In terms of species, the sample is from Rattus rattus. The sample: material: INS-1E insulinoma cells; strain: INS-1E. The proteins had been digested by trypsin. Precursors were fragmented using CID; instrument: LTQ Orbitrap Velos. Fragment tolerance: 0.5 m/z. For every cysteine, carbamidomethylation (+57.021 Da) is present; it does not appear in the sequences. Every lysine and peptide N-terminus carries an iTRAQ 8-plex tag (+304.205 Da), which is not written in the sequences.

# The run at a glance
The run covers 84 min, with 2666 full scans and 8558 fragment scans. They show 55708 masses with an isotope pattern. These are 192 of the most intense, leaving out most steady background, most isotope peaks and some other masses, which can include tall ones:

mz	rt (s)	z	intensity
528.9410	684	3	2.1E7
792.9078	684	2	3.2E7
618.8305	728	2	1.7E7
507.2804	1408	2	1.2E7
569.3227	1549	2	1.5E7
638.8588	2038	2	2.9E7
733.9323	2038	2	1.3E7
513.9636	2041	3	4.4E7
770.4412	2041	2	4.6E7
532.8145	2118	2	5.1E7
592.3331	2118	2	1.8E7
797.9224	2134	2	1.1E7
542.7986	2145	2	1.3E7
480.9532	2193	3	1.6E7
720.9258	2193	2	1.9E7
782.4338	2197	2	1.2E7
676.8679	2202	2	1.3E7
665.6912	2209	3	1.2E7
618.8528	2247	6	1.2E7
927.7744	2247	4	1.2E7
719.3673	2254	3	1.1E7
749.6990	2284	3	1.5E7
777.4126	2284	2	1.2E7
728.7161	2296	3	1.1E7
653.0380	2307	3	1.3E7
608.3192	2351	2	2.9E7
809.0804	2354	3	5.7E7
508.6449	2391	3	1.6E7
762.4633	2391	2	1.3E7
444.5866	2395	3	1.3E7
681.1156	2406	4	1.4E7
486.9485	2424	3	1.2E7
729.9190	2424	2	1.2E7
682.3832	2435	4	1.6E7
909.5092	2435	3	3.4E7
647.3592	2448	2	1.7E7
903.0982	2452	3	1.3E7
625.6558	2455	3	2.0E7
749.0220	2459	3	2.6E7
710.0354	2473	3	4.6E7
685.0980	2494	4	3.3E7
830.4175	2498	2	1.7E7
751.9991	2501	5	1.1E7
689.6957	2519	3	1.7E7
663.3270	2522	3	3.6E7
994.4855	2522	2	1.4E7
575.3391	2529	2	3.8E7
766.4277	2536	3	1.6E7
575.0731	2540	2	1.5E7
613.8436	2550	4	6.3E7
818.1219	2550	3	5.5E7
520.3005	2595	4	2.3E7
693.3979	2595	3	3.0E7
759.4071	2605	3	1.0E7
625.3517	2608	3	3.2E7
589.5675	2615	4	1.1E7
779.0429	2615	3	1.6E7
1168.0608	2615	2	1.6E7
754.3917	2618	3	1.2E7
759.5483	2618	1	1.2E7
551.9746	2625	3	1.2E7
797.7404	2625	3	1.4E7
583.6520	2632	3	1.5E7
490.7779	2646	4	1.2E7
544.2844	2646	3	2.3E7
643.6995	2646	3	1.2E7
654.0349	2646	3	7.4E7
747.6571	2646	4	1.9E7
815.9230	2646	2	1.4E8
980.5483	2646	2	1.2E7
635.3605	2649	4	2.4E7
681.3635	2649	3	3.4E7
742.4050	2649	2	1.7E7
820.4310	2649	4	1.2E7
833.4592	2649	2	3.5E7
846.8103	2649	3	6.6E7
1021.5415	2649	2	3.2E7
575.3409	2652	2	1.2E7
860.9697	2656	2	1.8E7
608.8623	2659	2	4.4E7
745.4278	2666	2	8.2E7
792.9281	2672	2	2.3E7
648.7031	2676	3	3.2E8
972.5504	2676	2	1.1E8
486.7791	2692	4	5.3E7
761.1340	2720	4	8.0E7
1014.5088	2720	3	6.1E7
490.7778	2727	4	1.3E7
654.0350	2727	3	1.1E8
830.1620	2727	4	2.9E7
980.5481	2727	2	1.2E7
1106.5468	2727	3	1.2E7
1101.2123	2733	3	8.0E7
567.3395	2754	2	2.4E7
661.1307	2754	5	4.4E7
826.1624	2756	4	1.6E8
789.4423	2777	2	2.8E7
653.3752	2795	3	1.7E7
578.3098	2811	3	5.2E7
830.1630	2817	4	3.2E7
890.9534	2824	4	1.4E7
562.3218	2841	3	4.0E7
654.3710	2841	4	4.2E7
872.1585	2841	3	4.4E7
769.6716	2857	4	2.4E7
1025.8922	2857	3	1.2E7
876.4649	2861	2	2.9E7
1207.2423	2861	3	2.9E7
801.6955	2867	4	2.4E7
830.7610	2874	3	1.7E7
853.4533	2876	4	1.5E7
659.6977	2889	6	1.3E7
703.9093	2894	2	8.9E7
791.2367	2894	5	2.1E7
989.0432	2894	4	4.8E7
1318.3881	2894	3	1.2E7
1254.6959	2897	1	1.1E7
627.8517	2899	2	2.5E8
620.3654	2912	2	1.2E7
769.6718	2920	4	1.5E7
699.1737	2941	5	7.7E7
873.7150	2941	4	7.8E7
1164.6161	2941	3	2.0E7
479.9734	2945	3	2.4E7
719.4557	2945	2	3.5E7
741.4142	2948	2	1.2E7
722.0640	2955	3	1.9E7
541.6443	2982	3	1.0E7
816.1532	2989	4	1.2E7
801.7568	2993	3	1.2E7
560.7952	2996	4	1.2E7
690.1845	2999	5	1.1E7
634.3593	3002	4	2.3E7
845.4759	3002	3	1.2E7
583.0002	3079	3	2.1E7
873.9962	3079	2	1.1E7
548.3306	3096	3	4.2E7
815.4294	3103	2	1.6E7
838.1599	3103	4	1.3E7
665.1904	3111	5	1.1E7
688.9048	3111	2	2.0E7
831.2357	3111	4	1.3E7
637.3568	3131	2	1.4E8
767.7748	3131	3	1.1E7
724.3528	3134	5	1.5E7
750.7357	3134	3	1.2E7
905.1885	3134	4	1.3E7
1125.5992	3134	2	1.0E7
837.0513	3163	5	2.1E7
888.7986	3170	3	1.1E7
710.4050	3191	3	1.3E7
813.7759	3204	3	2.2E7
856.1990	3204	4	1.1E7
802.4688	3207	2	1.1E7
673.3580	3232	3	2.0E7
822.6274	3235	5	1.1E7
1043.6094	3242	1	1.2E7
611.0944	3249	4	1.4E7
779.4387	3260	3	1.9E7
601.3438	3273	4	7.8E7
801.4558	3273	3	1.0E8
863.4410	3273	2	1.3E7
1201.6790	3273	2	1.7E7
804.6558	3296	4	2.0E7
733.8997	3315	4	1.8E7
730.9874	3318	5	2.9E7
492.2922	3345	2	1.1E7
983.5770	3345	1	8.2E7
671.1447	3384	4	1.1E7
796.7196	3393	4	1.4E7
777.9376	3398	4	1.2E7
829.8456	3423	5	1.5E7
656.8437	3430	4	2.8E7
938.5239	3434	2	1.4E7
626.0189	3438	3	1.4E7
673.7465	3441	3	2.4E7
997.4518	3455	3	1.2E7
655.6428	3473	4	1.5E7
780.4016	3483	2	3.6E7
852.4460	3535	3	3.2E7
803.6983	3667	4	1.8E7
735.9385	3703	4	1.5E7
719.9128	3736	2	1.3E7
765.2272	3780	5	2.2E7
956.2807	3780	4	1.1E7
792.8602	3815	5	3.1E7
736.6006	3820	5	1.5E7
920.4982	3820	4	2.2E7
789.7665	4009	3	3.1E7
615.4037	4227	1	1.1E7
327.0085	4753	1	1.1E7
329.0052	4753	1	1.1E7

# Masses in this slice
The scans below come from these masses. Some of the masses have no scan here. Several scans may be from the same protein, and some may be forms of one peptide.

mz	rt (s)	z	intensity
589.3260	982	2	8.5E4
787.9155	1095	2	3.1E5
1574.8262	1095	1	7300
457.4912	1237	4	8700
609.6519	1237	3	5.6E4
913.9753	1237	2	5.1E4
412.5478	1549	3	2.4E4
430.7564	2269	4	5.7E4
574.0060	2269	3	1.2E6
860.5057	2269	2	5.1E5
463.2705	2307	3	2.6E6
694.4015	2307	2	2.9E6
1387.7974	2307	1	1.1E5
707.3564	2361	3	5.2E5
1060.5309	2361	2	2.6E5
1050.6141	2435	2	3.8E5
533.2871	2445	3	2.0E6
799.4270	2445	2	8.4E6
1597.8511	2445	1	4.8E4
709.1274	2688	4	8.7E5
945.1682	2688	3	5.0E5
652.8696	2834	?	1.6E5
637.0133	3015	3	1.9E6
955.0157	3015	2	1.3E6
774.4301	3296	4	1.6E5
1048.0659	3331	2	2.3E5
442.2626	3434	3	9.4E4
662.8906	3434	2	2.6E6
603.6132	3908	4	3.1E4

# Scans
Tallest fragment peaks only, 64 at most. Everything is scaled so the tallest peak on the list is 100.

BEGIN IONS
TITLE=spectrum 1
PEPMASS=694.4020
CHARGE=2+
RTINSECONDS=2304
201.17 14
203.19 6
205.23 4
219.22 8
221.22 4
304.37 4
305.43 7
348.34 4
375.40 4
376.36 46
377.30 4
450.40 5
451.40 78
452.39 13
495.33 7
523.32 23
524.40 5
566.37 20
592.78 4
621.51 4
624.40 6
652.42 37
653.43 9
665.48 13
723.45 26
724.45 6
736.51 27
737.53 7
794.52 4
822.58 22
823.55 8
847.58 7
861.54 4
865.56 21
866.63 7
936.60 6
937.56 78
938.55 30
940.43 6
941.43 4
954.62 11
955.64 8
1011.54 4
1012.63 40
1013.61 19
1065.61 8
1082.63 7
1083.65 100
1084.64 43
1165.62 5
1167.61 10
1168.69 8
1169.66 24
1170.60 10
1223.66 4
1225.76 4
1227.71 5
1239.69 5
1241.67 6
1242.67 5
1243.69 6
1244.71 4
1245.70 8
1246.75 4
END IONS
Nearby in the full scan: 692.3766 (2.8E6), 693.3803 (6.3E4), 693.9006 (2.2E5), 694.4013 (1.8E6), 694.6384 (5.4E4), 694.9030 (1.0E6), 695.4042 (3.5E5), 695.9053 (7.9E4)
Ranking:
1. AFEAVDK 99%
From: DnaJ homolog subfamily C member 8 (Dnajc8, Q642C0, Rattus norvegicus)
What each peak is:
451.40,y1
566.37,y2
665.48,y3
736.51,y4
865.56,y5
1012.63,y6
376.36,b1
523.32,b2
652.42,b3
723.45,b4
822.58,b5
937.56,b6
847.58,y5-H2O
348.34,a1
495.33,a2
624.40,a3
794.52,a5
377.30,b1 isotope
452.39,y1 isotope
524.40,b2 isotope
653.43,b3 isotope
724.45,b4 isotope
737.53,y4 isotope
823.55,b5 isotope
866.63,y5 isotope
938.55,b6 isotope
1013.61,y6 isotope

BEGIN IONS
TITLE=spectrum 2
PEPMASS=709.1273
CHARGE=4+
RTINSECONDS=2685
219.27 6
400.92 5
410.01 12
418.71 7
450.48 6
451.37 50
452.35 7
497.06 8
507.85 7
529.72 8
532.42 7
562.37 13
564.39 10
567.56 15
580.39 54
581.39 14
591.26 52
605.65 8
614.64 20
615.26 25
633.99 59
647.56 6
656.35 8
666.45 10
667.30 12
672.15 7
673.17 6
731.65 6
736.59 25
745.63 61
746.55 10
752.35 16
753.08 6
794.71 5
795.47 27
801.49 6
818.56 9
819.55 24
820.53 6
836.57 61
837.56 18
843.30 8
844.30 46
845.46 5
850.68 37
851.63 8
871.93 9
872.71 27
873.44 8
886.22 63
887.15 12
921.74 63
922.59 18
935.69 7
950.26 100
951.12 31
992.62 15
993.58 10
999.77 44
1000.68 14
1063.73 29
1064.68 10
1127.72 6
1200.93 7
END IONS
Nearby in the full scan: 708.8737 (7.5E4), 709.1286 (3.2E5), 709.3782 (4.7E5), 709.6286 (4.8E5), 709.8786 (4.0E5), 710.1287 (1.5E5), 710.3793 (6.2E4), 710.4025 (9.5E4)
Ranking:
1. VSGDHVDLTTCPLAAGVQQEK 99%
From: Cystatin E/M (Cst6, A6HZ42, Rattus norvegicus)
What each peak is:
451.37,y1
580.39,y2
836.57,y4
418.71,y4++
935.69,y5
992.62,y6
497.06,y6++
532.42,y7++
753.08,y11++
400.92,b5++
450.48,b6++
507.85,b7++
564.39,b8++
745.63,b11++
850.68,b13++
886.22,b14++
921.74,b15++
950.26,b16++
999.77,b17++
562.37,y2-H2O
818.56,y4-H2O
819.55,y4-NH3
656.35,b10-H2O++
736.59,b11-H2O++
1063.73,y7 or b18++
452.35,y1 isotope
581.39,y2 isotope
820.53,y4-NH3 isotope
837.56,y4 isotope
993.58,y6 isotope

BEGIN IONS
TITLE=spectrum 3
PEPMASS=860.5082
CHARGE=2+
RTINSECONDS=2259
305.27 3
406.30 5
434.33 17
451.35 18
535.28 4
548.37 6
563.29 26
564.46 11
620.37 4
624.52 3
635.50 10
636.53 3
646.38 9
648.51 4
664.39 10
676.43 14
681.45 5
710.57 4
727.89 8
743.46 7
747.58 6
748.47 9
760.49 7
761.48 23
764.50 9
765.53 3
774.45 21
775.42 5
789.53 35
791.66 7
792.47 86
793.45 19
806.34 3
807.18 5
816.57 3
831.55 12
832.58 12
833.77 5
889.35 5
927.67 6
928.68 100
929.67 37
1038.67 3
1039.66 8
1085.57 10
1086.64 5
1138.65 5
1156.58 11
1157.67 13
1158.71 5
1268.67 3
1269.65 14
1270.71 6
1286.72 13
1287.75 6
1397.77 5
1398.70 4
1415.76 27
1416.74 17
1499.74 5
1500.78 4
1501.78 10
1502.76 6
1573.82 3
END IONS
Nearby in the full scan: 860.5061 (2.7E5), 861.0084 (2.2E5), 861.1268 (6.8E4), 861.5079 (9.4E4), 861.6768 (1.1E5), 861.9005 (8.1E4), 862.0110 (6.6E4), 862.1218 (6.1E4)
Ranking:
1. EETQPPVALK 99%
From: SERPINE1 mRNA-binding protein 1 (Serbp1, Q6AXS5, Rattus norvegicus)
What each peak is:
451.35,y1
564.46,y2
635.50,y3
831.55,y5
928.68,y6
1157.67,y8
1286.72,y9
563.29,b2
664.39,b3
792.47,b4
889.35,b5
1085.57,b7
1156.58,b8
1269.65,b9
1038.67,y7-H2O
1039.66,y7-NH3
1268.67,y9-H2O
646.38,b3-H2O
774.45,b4-H2O
1138.65,b8-H2O
406.30,a1
535.28,a2
764.50,a4
434.33,b1 or y1-NH3
636.53,y3 isotope
793.45,b4 isotope
929.67,y6 isotope
1086.64,b7 isotope
1158.71,y8 isotope
1270.71,b9 isotope
1287.75,y9 isotope

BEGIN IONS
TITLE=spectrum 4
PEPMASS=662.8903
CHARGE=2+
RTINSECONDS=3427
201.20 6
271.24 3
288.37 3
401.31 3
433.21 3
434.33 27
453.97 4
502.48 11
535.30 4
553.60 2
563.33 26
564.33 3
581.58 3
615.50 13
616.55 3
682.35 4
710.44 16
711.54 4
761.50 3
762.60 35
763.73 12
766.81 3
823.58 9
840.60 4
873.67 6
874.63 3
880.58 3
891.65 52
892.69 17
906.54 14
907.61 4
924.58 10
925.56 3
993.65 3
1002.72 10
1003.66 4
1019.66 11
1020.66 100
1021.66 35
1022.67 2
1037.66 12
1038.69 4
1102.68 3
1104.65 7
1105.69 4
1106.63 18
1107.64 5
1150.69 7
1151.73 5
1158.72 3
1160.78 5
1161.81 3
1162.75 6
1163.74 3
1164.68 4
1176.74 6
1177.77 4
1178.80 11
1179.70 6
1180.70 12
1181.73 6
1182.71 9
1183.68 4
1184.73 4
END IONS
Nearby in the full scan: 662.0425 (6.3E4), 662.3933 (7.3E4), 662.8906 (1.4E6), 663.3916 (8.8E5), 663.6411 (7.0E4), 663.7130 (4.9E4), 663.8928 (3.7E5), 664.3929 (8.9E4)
Ranking:
1. EEFLTLIR 99%
From: GTP cyclohydrolase 1 (Gch1, P22288, Rattus norvegicus)
What each peak is:
288.37,y2
401.31,y3
502.48,y4
615.50,y5
762.60,y6
891.65,y7
434.33,b1
563.33,b2
710.44,b3
823.58,b4
924.58,b5
1037.66,b6
1150.69,b7
271.24,y2-NH3
873.67,y7-H2O
906.54,b5-H2O
1019.66,b6-H2O
535.30,a2
682.35,a3
564.33,b2 isotope
616.55,y5 isotope
711.54,b3 isotope
763.73,y6 isotope
892.69,y7 isotope
907.61,b5-H2O isotope
925.56,b5 isotope
1038.69,b6 isotope
1151.73,b7 isotope

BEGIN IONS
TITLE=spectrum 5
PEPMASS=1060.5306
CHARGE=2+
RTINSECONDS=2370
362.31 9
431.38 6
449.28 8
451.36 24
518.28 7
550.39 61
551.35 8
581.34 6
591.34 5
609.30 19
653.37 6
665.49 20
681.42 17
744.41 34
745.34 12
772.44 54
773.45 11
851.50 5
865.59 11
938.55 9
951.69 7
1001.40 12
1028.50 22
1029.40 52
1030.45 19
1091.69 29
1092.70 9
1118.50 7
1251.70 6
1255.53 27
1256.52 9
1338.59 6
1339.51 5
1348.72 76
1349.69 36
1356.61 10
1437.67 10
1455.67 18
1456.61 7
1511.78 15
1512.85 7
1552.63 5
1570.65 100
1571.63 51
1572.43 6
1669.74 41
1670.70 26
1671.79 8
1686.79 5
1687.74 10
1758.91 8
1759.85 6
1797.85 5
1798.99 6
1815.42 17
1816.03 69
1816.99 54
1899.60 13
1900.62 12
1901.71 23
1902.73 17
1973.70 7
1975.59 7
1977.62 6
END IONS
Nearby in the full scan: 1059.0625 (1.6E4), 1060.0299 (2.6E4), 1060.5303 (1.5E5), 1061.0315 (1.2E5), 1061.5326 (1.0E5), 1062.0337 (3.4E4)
Ranking:
1. GSCYPCPETVDVK 99%
From: Nuclear transcription factor, X-box binding-like 1 (Nfxl1, F1LNF3, Rattus norvegicus)
What each peak is:
451.36,y1
550.39,y2
665.49,y3
865.59,y5
1091.69,y7
1251.70,y8
1348.72,y9
1511.78,y10
1758.91,y12
362.31,b1
449.28,b2
609.30,b3
772.44,b4
1029.40,b6
1255.53,b8
1356.61,b9
1455.67,b10
1570.65,b11
1669.74,b12
431.38,b2-H2O
591.34,b3-H2O
851.50,b5-H2O
1338.59,b9-H2O
1437.67,b10-H2O
1552.63,b11-H2O
581.34,a3
744.41,a4
1001.40,a6
551.35,y2 isotope
773.45,b4 isotope
1030.45,b6 isotope
1092.70,y7 isotope
1256.52,b8 isotope
1339.51,b9-H2O isotope
1349.69,y9 isotope
1456.61,b10 isotope
1512.85,y10 isotope
1571.63,b11 isotope
1670.70,b12 isotope
1759.85,y12 isotope

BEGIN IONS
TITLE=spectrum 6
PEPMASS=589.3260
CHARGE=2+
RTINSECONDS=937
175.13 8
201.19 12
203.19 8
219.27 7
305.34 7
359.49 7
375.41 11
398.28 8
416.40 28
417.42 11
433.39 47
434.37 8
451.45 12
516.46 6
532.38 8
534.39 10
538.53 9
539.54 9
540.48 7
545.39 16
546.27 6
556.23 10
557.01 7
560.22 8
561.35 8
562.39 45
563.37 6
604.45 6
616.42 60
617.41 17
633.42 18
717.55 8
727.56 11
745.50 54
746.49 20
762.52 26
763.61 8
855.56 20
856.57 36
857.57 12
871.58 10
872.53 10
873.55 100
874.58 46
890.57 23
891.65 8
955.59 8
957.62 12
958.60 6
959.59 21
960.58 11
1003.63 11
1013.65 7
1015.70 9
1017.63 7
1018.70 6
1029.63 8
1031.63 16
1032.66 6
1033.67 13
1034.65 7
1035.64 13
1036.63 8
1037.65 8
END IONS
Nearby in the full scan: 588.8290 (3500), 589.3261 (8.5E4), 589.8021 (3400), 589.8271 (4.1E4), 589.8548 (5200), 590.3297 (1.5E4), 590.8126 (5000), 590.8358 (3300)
Ranking:
1. QEAEQLR 85%
2. anything else 15%
From: Guanine nucleotide-binding protein G(I)/G(S)/G(T) subunit beta-2 (Gnb2, P54313, Rattus norvegicus) (or a close relative)
What each peak is:
175.13,y1
416.40,y3
616.42,y5
745.50,y6
433.39,b1
562.39,b2
633.42,b3
762.52,b4
890.57,b5
1003.63,b6
398.28,y3-H2O
872.53,b5-H2O
873.55,b5-NH3
534.39,a2
545.39,y4 or b2-NH3
417.42,y3 isotope
434.37,b1 isotope
563.37,b2 isotope
617.41,y5 isotope
746.49,y6 isotope
763.61,b4 isotope
874.58,b5-NH3 isotope
891.65,b5 isotope

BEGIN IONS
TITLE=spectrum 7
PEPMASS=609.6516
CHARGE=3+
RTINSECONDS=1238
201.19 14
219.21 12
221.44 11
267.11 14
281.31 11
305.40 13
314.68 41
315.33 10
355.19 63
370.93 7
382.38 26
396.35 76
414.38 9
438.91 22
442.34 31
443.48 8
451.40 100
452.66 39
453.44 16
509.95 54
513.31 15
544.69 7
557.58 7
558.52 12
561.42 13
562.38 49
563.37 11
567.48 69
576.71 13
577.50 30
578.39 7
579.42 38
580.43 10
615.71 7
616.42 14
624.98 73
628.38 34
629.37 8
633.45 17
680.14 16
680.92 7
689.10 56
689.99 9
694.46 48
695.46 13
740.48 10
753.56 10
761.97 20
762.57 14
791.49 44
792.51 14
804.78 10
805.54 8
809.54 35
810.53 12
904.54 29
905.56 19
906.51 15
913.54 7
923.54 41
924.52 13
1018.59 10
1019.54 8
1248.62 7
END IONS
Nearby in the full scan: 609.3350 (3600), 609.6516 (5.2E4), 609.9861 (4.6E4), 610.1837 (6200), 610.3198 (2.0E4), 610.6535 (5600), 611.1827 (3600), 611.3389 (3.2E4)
Ranking:
1. HADYLNDDQK 99%
From: Unconventional myosin-Va (Myo5a, A0A8I5ZJ51, Rattus norvegicus)
What each peak is:
451.40,y1
579.42,y2
694.46,y3
809.54,y4
923.54,y5
442.34,b1
513.31,b2
628.38,b3
314.68,b3++
791.49,b4
396.35,b4++
904.54,b5
452.66,b5++
1018.59,b6
509.95,b6++
567.48,b7++
1248.62,b8
624.98,b8++
689.10,b9++
561.42,y2-H2O
562.38,y2-NH3
558.52,b7-H2O++
615.71,b8-H2O++
414.38,a1
443.48,b1 isotope
563.37,y2-NH3 isotope
580.43,y2 isotope
629.37,b3 isotope
695.46,y3 isotope
792.51,b4 isotope
810.53,y4 isotope
905.56,b5 isotope
924.52,y5 isotope
1019.54,b6 isotope

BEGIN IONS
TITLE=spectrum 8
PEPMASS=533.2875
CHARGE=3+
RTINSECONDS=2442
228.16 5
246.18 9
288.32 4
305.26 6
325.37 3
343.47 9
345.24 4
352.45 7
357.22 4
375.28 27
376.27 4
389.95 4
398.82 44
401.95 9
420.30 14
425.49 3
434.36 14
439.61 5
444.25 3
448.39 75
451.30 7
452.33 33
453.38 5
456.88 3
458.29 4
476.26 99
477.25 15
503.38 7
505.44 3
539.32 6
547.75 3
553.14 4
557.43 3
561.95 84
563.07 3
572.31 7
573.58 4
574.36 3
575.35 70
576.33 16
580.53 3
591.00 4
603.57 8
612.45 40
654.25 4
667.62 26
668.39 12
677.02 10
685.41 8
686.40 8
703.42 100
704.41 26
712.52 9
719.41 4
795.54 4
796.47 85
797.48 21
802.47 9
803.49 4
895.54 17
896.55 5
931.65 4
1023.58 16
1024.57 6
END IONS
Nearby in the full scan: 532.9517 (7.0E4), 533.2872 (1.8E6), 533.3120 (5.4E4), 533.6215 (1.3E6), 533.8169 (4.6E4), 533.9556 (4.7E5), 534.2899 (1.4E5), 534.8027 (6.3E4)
Ranking:
1. FSQEVQVTEAR 99%
From: Ribonucleoside-diphosphate reductase subunit M2 (Rrm2, Q4KLN6, Rattus norvegicus)
What each peak is:
246.18,y2
375.28,y3
476.26,y4
575.35,y5
288.32,y5++
703.42,y6
352.45,y6++
802.47,y7
401.95,y7++
931.65,y8
452.33,b1
539.32,b2
796.47,b4
398.82,b4++
895.54,b5
448.39,b5++
1023.58,b6
561.95,b7++
612.45,b8++
677.02,b9++
712.52,b10++
228.16,y2-H2O
357.22,y3-H2O
458.29,y4-H2O
685.41,y6-H2O
343.47,y6-H2O++
376.27,y3 isotope
453.38,b1 isotope
477.25,y4 isotope
576.33,y5 isotope
704.41,y6 isotope
797.48,b4 isotope
803.49,y7 isotope
896.55,b5 isotope
1024.57,b6 isotope

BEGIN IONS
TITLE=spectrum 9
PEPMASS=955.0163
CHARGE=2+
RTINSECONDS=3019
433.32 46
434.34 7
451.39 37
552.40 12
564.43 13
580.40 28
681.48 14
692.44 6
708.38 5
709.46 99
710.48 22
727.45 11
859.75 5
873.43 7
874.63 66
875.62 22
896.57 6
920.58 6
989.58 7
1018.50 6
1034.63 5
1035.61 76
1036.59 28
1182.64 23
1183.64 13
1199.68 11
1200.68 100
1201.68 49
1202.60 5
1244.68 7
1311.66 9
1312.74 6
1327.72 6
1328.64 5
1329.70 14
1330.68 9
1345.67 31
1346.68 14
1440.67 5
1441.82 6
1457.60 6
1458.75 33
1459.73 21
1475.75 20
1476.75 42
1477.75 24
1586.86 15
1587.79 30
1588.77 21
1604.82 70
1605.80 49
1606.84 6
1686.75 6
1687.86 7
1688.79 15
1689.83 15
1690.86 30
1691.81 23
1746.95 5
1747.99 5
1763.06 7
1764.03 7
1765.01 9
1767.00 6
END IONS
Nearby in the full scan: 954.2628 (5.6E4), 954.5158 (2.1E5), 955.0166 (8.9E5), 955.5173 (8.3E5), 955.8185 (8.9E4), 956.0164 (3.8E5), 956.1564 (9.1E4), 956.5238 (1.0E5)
Ranking:
1. QFEPNDFYLK 99%
From: Activity-dependent neuroprotector homeobox protein (Adnp, Q9JKL8, Rattus norvegicus)
What each peak is:
451.39,y1
564.43,y2
727.45,y3
874.63,y4
989.58,y5
1200.68,y7
1329.70,y8
1476.75,y9
433.32,b1
580.40,b2
709.46,b3
920.58,b5
1035.61,b6
1182.64,b7
1345.67,b8
1458.75,b9
1311.66,y8-H2O
692.44,b3-NH3
1018.50,b6-NH3
1327.72,b8-H2O
1440.67,b9-H2O
1441.82,b9-NH3
552.40,a2
681.48,a3
875.62,y4 isotope
1036.59,b6 isotope
1201.68,y7 isotope
1330.68,y8 isotope
1346.68,b8 isotope
1459.73,b9 isotope
1477.75,y9 isotope

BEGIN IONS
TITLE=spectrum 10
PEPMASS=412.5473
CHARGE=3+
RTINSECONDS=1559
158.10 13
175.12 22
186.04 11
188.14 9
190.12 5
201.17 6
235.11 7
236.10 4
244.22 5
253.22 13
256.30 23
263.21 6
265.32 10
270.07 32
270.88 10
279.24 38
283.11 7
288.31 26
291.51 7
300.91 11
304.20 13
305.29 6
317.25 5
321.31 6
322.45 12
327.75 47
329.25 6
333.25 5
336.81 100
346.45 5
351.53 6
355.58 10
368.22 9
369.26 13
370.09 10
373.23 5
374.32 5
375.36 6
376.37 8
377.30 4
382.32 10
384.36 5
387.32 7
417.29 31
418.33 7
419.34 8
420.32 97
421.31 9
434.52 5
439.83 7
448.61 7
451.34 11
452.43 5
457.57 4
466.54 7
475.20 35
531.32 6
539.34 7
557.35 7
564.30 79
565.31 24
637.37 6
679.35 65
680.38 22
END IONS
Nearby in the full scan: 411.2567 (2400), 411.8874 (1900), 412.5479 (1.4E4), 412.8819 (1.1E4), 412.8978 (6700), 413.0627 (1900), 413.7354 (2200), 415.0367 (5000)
Ranking:
1. DHDFLER 99%
From: StAR-related lipid transfer protein 13 (Stard13, D3ZU63, Rattus norvegicus)
What each peak is:
175.12,y1
304.20,y2
417.29,y3
564.30,y4
679.35,y5
420.32,b1
557.35,b2
279.24,b2++
336.81,b3++
531.32,b6++
158.10,y1-NH3
539.34,b2-H2O
418.33,y3 isotope
421.31,b1 isotope
565.31,y4 isotope
680.38,y5 isotope

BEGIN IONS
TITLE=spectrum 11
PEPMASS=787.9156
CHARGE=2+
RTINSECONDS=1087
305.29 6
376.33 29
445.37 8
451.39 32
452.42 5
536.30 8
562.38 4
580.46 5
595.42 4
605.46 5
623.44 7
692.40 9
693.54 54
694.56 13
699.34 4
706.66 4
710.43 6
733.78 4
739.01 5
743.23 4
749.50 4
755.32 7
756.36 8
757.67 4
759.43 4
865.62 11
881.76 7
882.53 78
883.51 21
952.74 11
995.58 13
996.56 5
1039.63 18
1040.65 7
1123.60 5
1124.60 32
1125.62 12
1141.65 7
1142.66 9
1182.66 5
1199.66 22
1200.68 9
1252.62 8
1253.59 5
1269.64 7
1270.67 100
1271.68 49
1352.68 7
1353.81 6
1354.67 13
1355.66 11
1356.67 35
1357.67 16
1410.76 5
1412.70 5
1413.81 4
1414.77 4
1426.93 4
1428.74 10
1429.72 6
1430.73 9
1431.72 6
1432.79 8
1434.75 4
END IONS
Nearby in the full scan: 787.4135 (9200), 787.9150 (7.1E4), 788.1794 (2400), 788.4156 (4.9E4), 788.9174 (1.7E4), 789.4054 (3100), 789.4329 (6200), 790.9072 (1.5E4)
Ranking:
1. ACSSGDLEK 99%
From: Protein Wnt-4 (Wnt4, Q9QXQ5, Rattus norvegicus)
What each peak is:
451.39,y1
580.46,y2
693.54,y3
865.62,y5
952.74,y6
1039.63,y7
1199.66,y8
376.33,b1
536.30,b2
623.44,b3
710.43,b4
882.53,b6
995.58,b7
1124.60,b8
562.38,y2-H2O
1182.66,y8-NH3
605.46,b3-H2O
692.40,b4-H2O
749.50,b5-H2O
595.42,a3
452.42,y1 isotope
694.56,y3 isotope
883.51,b6 isotope
996.56,b7 isotope
1040.65,y7 isotope
1125.62,b8 isotope
1200.68,y8 isotope

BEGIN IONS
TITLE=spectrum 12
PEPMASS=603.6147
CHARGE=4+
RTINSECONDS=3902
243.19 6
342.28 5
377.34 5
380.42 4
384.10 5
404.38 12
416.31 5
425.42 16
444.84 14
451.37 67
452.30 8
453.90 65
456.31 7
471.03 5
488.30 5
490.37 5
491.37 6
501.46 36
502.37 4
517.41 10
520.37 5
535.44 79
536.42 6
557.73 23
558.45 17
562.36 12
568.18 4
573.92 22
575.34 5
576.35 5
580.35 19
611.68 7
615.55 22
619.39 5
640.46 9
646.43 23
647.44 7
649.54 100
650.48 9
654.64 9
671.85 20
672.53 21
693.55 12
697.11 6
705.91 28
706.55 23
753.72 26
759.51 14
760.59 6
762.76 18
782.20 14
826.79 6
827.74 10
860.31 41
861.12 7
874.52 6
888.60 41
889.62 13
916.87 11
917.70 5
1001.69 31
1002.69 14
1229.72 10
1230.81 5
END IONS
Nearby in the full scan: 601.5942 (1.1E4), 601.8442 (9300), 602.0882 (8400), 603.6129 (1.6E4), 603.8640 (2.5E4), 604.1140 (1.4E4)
Ranking:
1. VLELEILDLYGRLEK 99%
From: Hamartin (Tsc1, Q9Z136, Rattus norvegicus)
What each peak is:
451.37,y1
580.35,y2
693.55,y3
425.42,y4++
453.90,y5++
535.44,y6++
649.54,y8++
705.91,y9++
762.76,y10++
404.38,b1
517.41,b2
646.43,b3
759.51,b4
888.60,b5
1001.69,b6
501.46,b6++
557.73,b7++
1229.72,b8
615.55,b8++
671.85,b9++
782.20,b11++
860.31,b12++
916.87,b13++
562.36,y2-H2O
640.46,y8-H2O++
697.11,y9-H2O++
874.52,y12-H2O++
444.84,b5++ or y5-H2O++
753.72,b10++ or y10-H2O++
452.30,y1 isotope
647.44,b3 isotope
760.59,b4 isotope
1002.69,b6 isotope
1230.81,b8 isotope

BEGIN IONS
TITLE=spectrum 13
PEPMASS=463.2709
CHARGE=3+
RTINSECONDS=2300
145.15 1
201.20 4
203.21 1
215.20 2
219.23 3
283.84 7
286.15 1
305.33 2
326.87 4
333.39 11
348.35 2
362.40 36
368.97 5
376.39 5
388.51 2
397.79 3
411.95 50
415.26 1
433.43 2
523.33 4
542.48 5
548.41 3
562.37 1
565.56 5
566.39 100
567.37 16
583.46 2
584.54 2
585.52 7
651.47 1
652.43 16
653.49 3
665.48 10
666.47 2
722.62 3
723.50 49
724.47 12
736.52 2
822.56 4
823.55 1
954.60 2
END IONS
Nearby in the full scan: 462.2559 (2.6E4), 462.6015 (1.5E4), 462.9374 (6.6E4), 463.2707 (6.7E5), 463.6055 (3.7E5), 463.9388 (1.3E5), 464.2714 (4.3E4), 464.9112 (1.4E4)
Same neutral mass as scan 1, at another charge and at about the same time. The peaks in common include that scan's b1, b2, b3, b4, b5, y2, y3 and y4.
Ranking:
1. AFEAVDK 99%
From: DnaJ homolog subfamily C member 8 (Dnajc8, Q642C0, Rattus norvegicus)
What each peak is:
566.39,y2
283.84,y2++
665.48,y3
333.39,y3++
736.52,y4
368.97,y4++
376.39,b1
523.33,b2
652.43,b3
723.50,b4
362.40,b4++
822.56,b5
411.95,b5++
548.41,y2-H2O
348.35,a1
567.37,y2 isotope
653.49,b3 isotope
666.47,y3 isotope
724.47,b4 isotope
823.55,b5 isotope

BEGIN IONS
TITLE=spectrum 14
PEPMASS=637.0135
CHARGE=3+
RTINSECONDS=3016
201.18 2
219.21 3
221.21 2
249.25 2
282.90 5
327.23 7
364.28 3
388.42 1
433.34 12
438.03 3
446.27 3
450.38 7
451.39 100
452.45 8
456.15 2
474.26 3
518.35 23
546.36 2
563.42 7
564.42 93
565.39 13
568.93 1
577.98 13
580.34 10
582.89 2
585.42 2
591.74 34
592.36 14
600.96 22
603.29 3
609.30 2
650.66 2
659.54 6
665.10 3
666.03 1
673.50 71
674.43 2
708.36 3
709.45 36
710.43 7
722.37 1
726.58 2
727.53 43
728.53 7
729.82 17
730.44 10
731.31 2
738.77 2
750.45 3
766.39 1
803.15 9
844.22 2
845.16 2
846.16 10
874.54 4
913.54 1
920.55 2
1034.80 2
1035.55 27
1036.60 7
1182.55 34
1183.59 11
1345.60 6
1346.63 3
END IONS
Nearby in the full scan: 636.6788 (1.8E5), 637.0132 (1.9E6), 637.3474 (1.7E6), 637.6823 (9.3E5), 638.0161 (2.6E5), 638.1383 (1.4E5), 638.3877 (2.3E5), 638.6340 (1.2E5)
Same neutral mass as scan 9, at another charge and at about the same time. Recurring here: scan 9's b5, b6, b7, b8, y1, y2, y3 and y4.
Ranking:
1. QFEPNDFYLK 99%
From: Activity-dependent neuroprotector homeobox protein (Adnp, Q9JKL8, Rattus norvegicus)
What each peak is:
451.39,y1
564.42,y2
282.90,y2++
727.53,y3
364.28,y3++
874.54,y4
438.03,y4++
600.96,y7++
433.34,b1
580.34,b2
709.45,b3
920.55,b5
1035.55,b6
518.35,b6++
1182.55,b7
591.74,b7++
1345.60,b8
673.50,b8++
729.82,b9++
563.42,b2-NH3
582.89,b7-H2O++
452.45,y1 isotope
565.39,y2 isotope
710.43,b3 isotope
728.53,y3 isotope
1036.60,b6 isotope
1183.59,b7 isotope
1346.63,b8 isotope

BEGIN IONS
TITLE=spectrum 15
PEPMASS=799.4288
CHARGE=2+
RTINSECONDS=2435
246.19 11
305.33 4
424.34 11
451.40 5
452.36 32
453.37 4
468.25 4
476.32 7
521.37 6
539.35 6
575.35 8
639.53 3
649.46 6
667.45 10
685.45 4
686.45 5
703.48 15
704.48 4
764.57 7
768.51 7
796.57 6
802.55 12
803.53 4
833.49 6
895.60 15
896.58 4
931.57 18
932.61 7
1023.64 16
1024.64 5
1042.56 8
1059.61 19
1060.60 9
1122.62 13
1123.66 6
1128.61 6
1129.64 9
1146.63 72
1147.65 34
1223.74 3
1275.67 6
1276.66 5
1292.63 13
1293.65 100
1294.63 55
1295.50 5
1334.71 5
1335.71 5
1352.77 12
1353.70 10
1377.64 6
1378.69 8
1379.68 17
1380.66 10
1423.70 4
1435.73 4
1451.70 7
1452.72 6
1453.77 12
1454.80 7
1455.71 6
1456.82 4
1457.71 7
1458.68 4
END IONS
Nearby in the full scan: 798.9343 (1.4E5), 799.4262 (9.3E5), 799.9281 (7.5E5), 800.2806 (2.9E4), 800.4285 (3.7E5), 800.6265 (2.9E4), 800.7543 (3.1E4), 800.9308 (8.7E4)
Same neutral mass as scan 8, in a different charge state and at about the same time. Shared peaks include scan 8's b5, b6, y2, y4, y5, y6, y7 and y8.
Ranking:
1. FSQEVQVTEAR 99%
From: Ribonucleoside-diphosphate reductase subunit M2 (Rrm2, Q4KLN6, Rattus norvegicus)
What each peak is:
246.19,y2
476.32,y4
575.35,y5
703.48,y6
802.55,y7
931.57,y8
1059.61,y9
1146.63,y10
452.36,b1
539.35,b2
667.45,b3
796.57,b4
895.60,b5
1023.64,b6
1122.62,b7
1223.74,b8
1352.77,b9
1423.70,b10
685.45,y6-H2O
686.45,y6-NH3
1042.56,y9-NH3
1128.61,y10-H2O
1129.64,y10-NH3
521.37,b2-H2O
649.46,b3-H2O
1334.71,b9-H2O
424.34,a1
639.53,a3
768.51,a4
453.37,b1 isotope
704.48,y6 isotope
803.53,y7 isotope
896.58,b5 isotope
932.61,y8 isotope
1024.64,b6 isotope
1060.60,y9 isotope
1123.66,b7 isotope
1147.65,y10 isotope
1353.70,b9 isotope

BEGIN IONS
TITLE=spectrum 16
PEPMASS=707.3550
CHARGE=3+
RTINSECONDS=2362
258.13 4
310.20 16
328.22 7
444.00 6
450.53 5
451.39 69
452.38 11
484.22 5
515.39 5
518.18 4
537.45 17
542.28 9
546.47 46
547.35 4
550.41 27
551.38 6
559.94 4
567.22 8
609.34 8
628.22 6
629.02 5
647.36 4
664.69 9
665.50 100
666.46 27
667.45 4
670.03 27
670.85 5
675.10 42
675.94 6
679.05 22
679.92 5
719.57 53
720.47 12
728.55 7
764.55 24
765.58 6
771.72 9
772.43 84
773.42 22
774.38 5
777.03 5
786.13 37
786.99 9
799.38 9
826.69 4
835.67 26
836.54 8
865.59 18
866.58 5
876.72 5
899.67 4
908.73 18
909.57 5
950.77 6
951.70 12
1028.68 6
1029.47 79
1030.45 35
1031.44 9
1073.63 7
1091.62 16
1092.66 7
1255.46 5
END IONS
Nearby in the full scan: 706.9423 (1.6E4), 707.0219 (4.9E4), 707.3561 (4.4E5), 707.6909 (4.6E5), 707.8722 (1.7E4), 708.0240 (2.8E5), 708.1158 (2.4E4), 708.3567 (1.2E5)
The same neutral mass as scan 5, in a different charge state and at about the same time. Recurring here: scan 5's b4, b6, b8, y1, y2, y3, y5 and y7.
Ranking:
1. GSCYPCPETVDVK 99%
From: Nuclear transcription factor, X-box binding-like 1 (Nfxl1, F1LNF3, Rattus norvegicus)
What each peak is:
451.39,y1
550.41,y2
665.50,y3
764.55,y4
865.59,y5
1091.62,y7
546.47,y7++
675.10,y9++
609.34,b3
772.43,b4
1029.47,b6
515.39,b6++
1255.46,b8
679.05,b9++
728.55,b10++
786.13,b11++
835.67,b12++
647.36,y3-H2O
1073.63,y7-H2O
537.45,y7-H2O++
670.03,b9-H2O++
719.57,b10-H2O++
777.03,b11-H2O++
452.38,y1 isotope
551.38,y2 isotope
666.46,y3 isotope
765.58,y4 isotope
773.42,b4 isotope
866.58,y5 isotope
1030.45,b6 isotope
1092.66,y7 isotope

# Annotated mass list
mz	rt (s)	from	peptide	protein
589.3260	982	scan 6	QEAEQLR	Gnb2 (or a close relative)
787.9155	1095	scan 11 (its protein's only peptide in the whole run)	ACSSGDLEK	Wnt4 (rests on one peptide)
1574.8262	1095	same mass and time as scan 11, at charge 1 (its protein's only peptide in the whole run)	ACSSGDLEK	Wnt4 (rests on one peptide)
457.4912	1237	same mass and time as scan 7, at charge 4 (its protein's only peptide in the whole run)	HADYLNDDQK	Myo5a (rests on one peptide)
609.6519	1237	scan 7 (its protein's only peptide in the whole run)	HADYLNDDQK	Myo5a (rests on one peptide)
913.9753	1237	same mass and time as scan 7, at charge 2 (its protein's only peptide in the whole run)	HADYLNDDQK	Myo5a (rests on one peptide)
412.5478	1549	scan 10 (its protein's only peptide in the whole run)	DHDFLER	Stard13 (rests on one peptide)
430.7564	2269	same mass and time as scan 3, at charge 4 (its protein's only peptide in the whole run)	EETQPPVALK	Serbp1 (rests on one peptide)
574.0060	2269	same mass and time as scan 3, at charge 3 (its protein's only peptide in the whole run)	EETQPPVALK	Serbp1 (rests on one peptide)
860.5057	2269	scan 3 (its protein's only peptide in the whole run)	EETQPPVALK	Serbp1 (rests on one peptide)
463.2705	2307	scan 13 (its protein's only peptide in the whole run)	AFEAVDK	Dnajc8 (rests on one peptide)
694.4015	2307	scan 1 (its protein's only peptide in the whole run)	AFEAVDK	Dnajc8 (rests on one peptide)
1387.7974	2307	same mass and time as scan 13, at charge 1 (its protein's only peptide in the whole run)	AFEAVDK	Dnajc8 (rests on one peptide)
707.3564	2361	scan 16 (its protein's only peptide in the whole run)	GSCYPCPETVDVK	Nfxl1 (rests on one peptide)
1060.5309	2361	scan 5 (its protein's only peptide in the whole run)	GSCYPCPETVDVK	Nfxl1 (rests on one peptide)
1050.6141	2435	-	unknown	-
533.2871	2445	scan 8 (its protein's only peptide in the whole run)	FSQEVQVTEAR	Rrm2 (rests on one peptide)
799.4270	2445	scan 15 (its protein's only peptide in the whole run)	FSQEVQVTEAR	Rrm2 (rests on one peptide)
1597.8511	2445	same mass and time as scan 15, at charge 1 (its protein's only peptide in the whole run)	FSQEVQVTEAR	Rrm2 (rests on one peptide)
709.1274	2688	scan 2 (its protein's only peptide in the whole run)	VSGDHVDLTTCPLAAGVQQEK	Cst6 (rests on one peptide)
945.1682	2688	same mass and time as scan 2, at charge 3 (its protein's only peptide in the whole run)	VSGDHVDLTTCPLAAGVQQEK	Cst6 (rests on one peptide)
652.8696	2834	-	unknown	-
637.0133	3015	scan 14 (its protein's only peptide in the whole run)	QFEPNDFYLK	Adnp (rests on one peptide)
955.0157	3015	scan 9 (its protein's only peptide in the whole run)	QFEPNDFYLK	Adnp (rests on one peptide)
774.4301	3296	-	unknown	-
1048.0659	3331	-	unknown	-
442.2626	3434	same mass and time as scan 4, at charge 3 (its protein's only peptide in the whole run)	EEFLTLIR	Gch1 (rests on one peptide)
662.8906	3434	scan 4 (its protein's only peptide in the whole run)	EEFLTLIR	Gch1 (rests on one peptide)
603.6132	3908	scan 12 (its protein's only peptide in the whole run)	VLELEILDLYGRLEK	Tsc1 (rests on one peptide)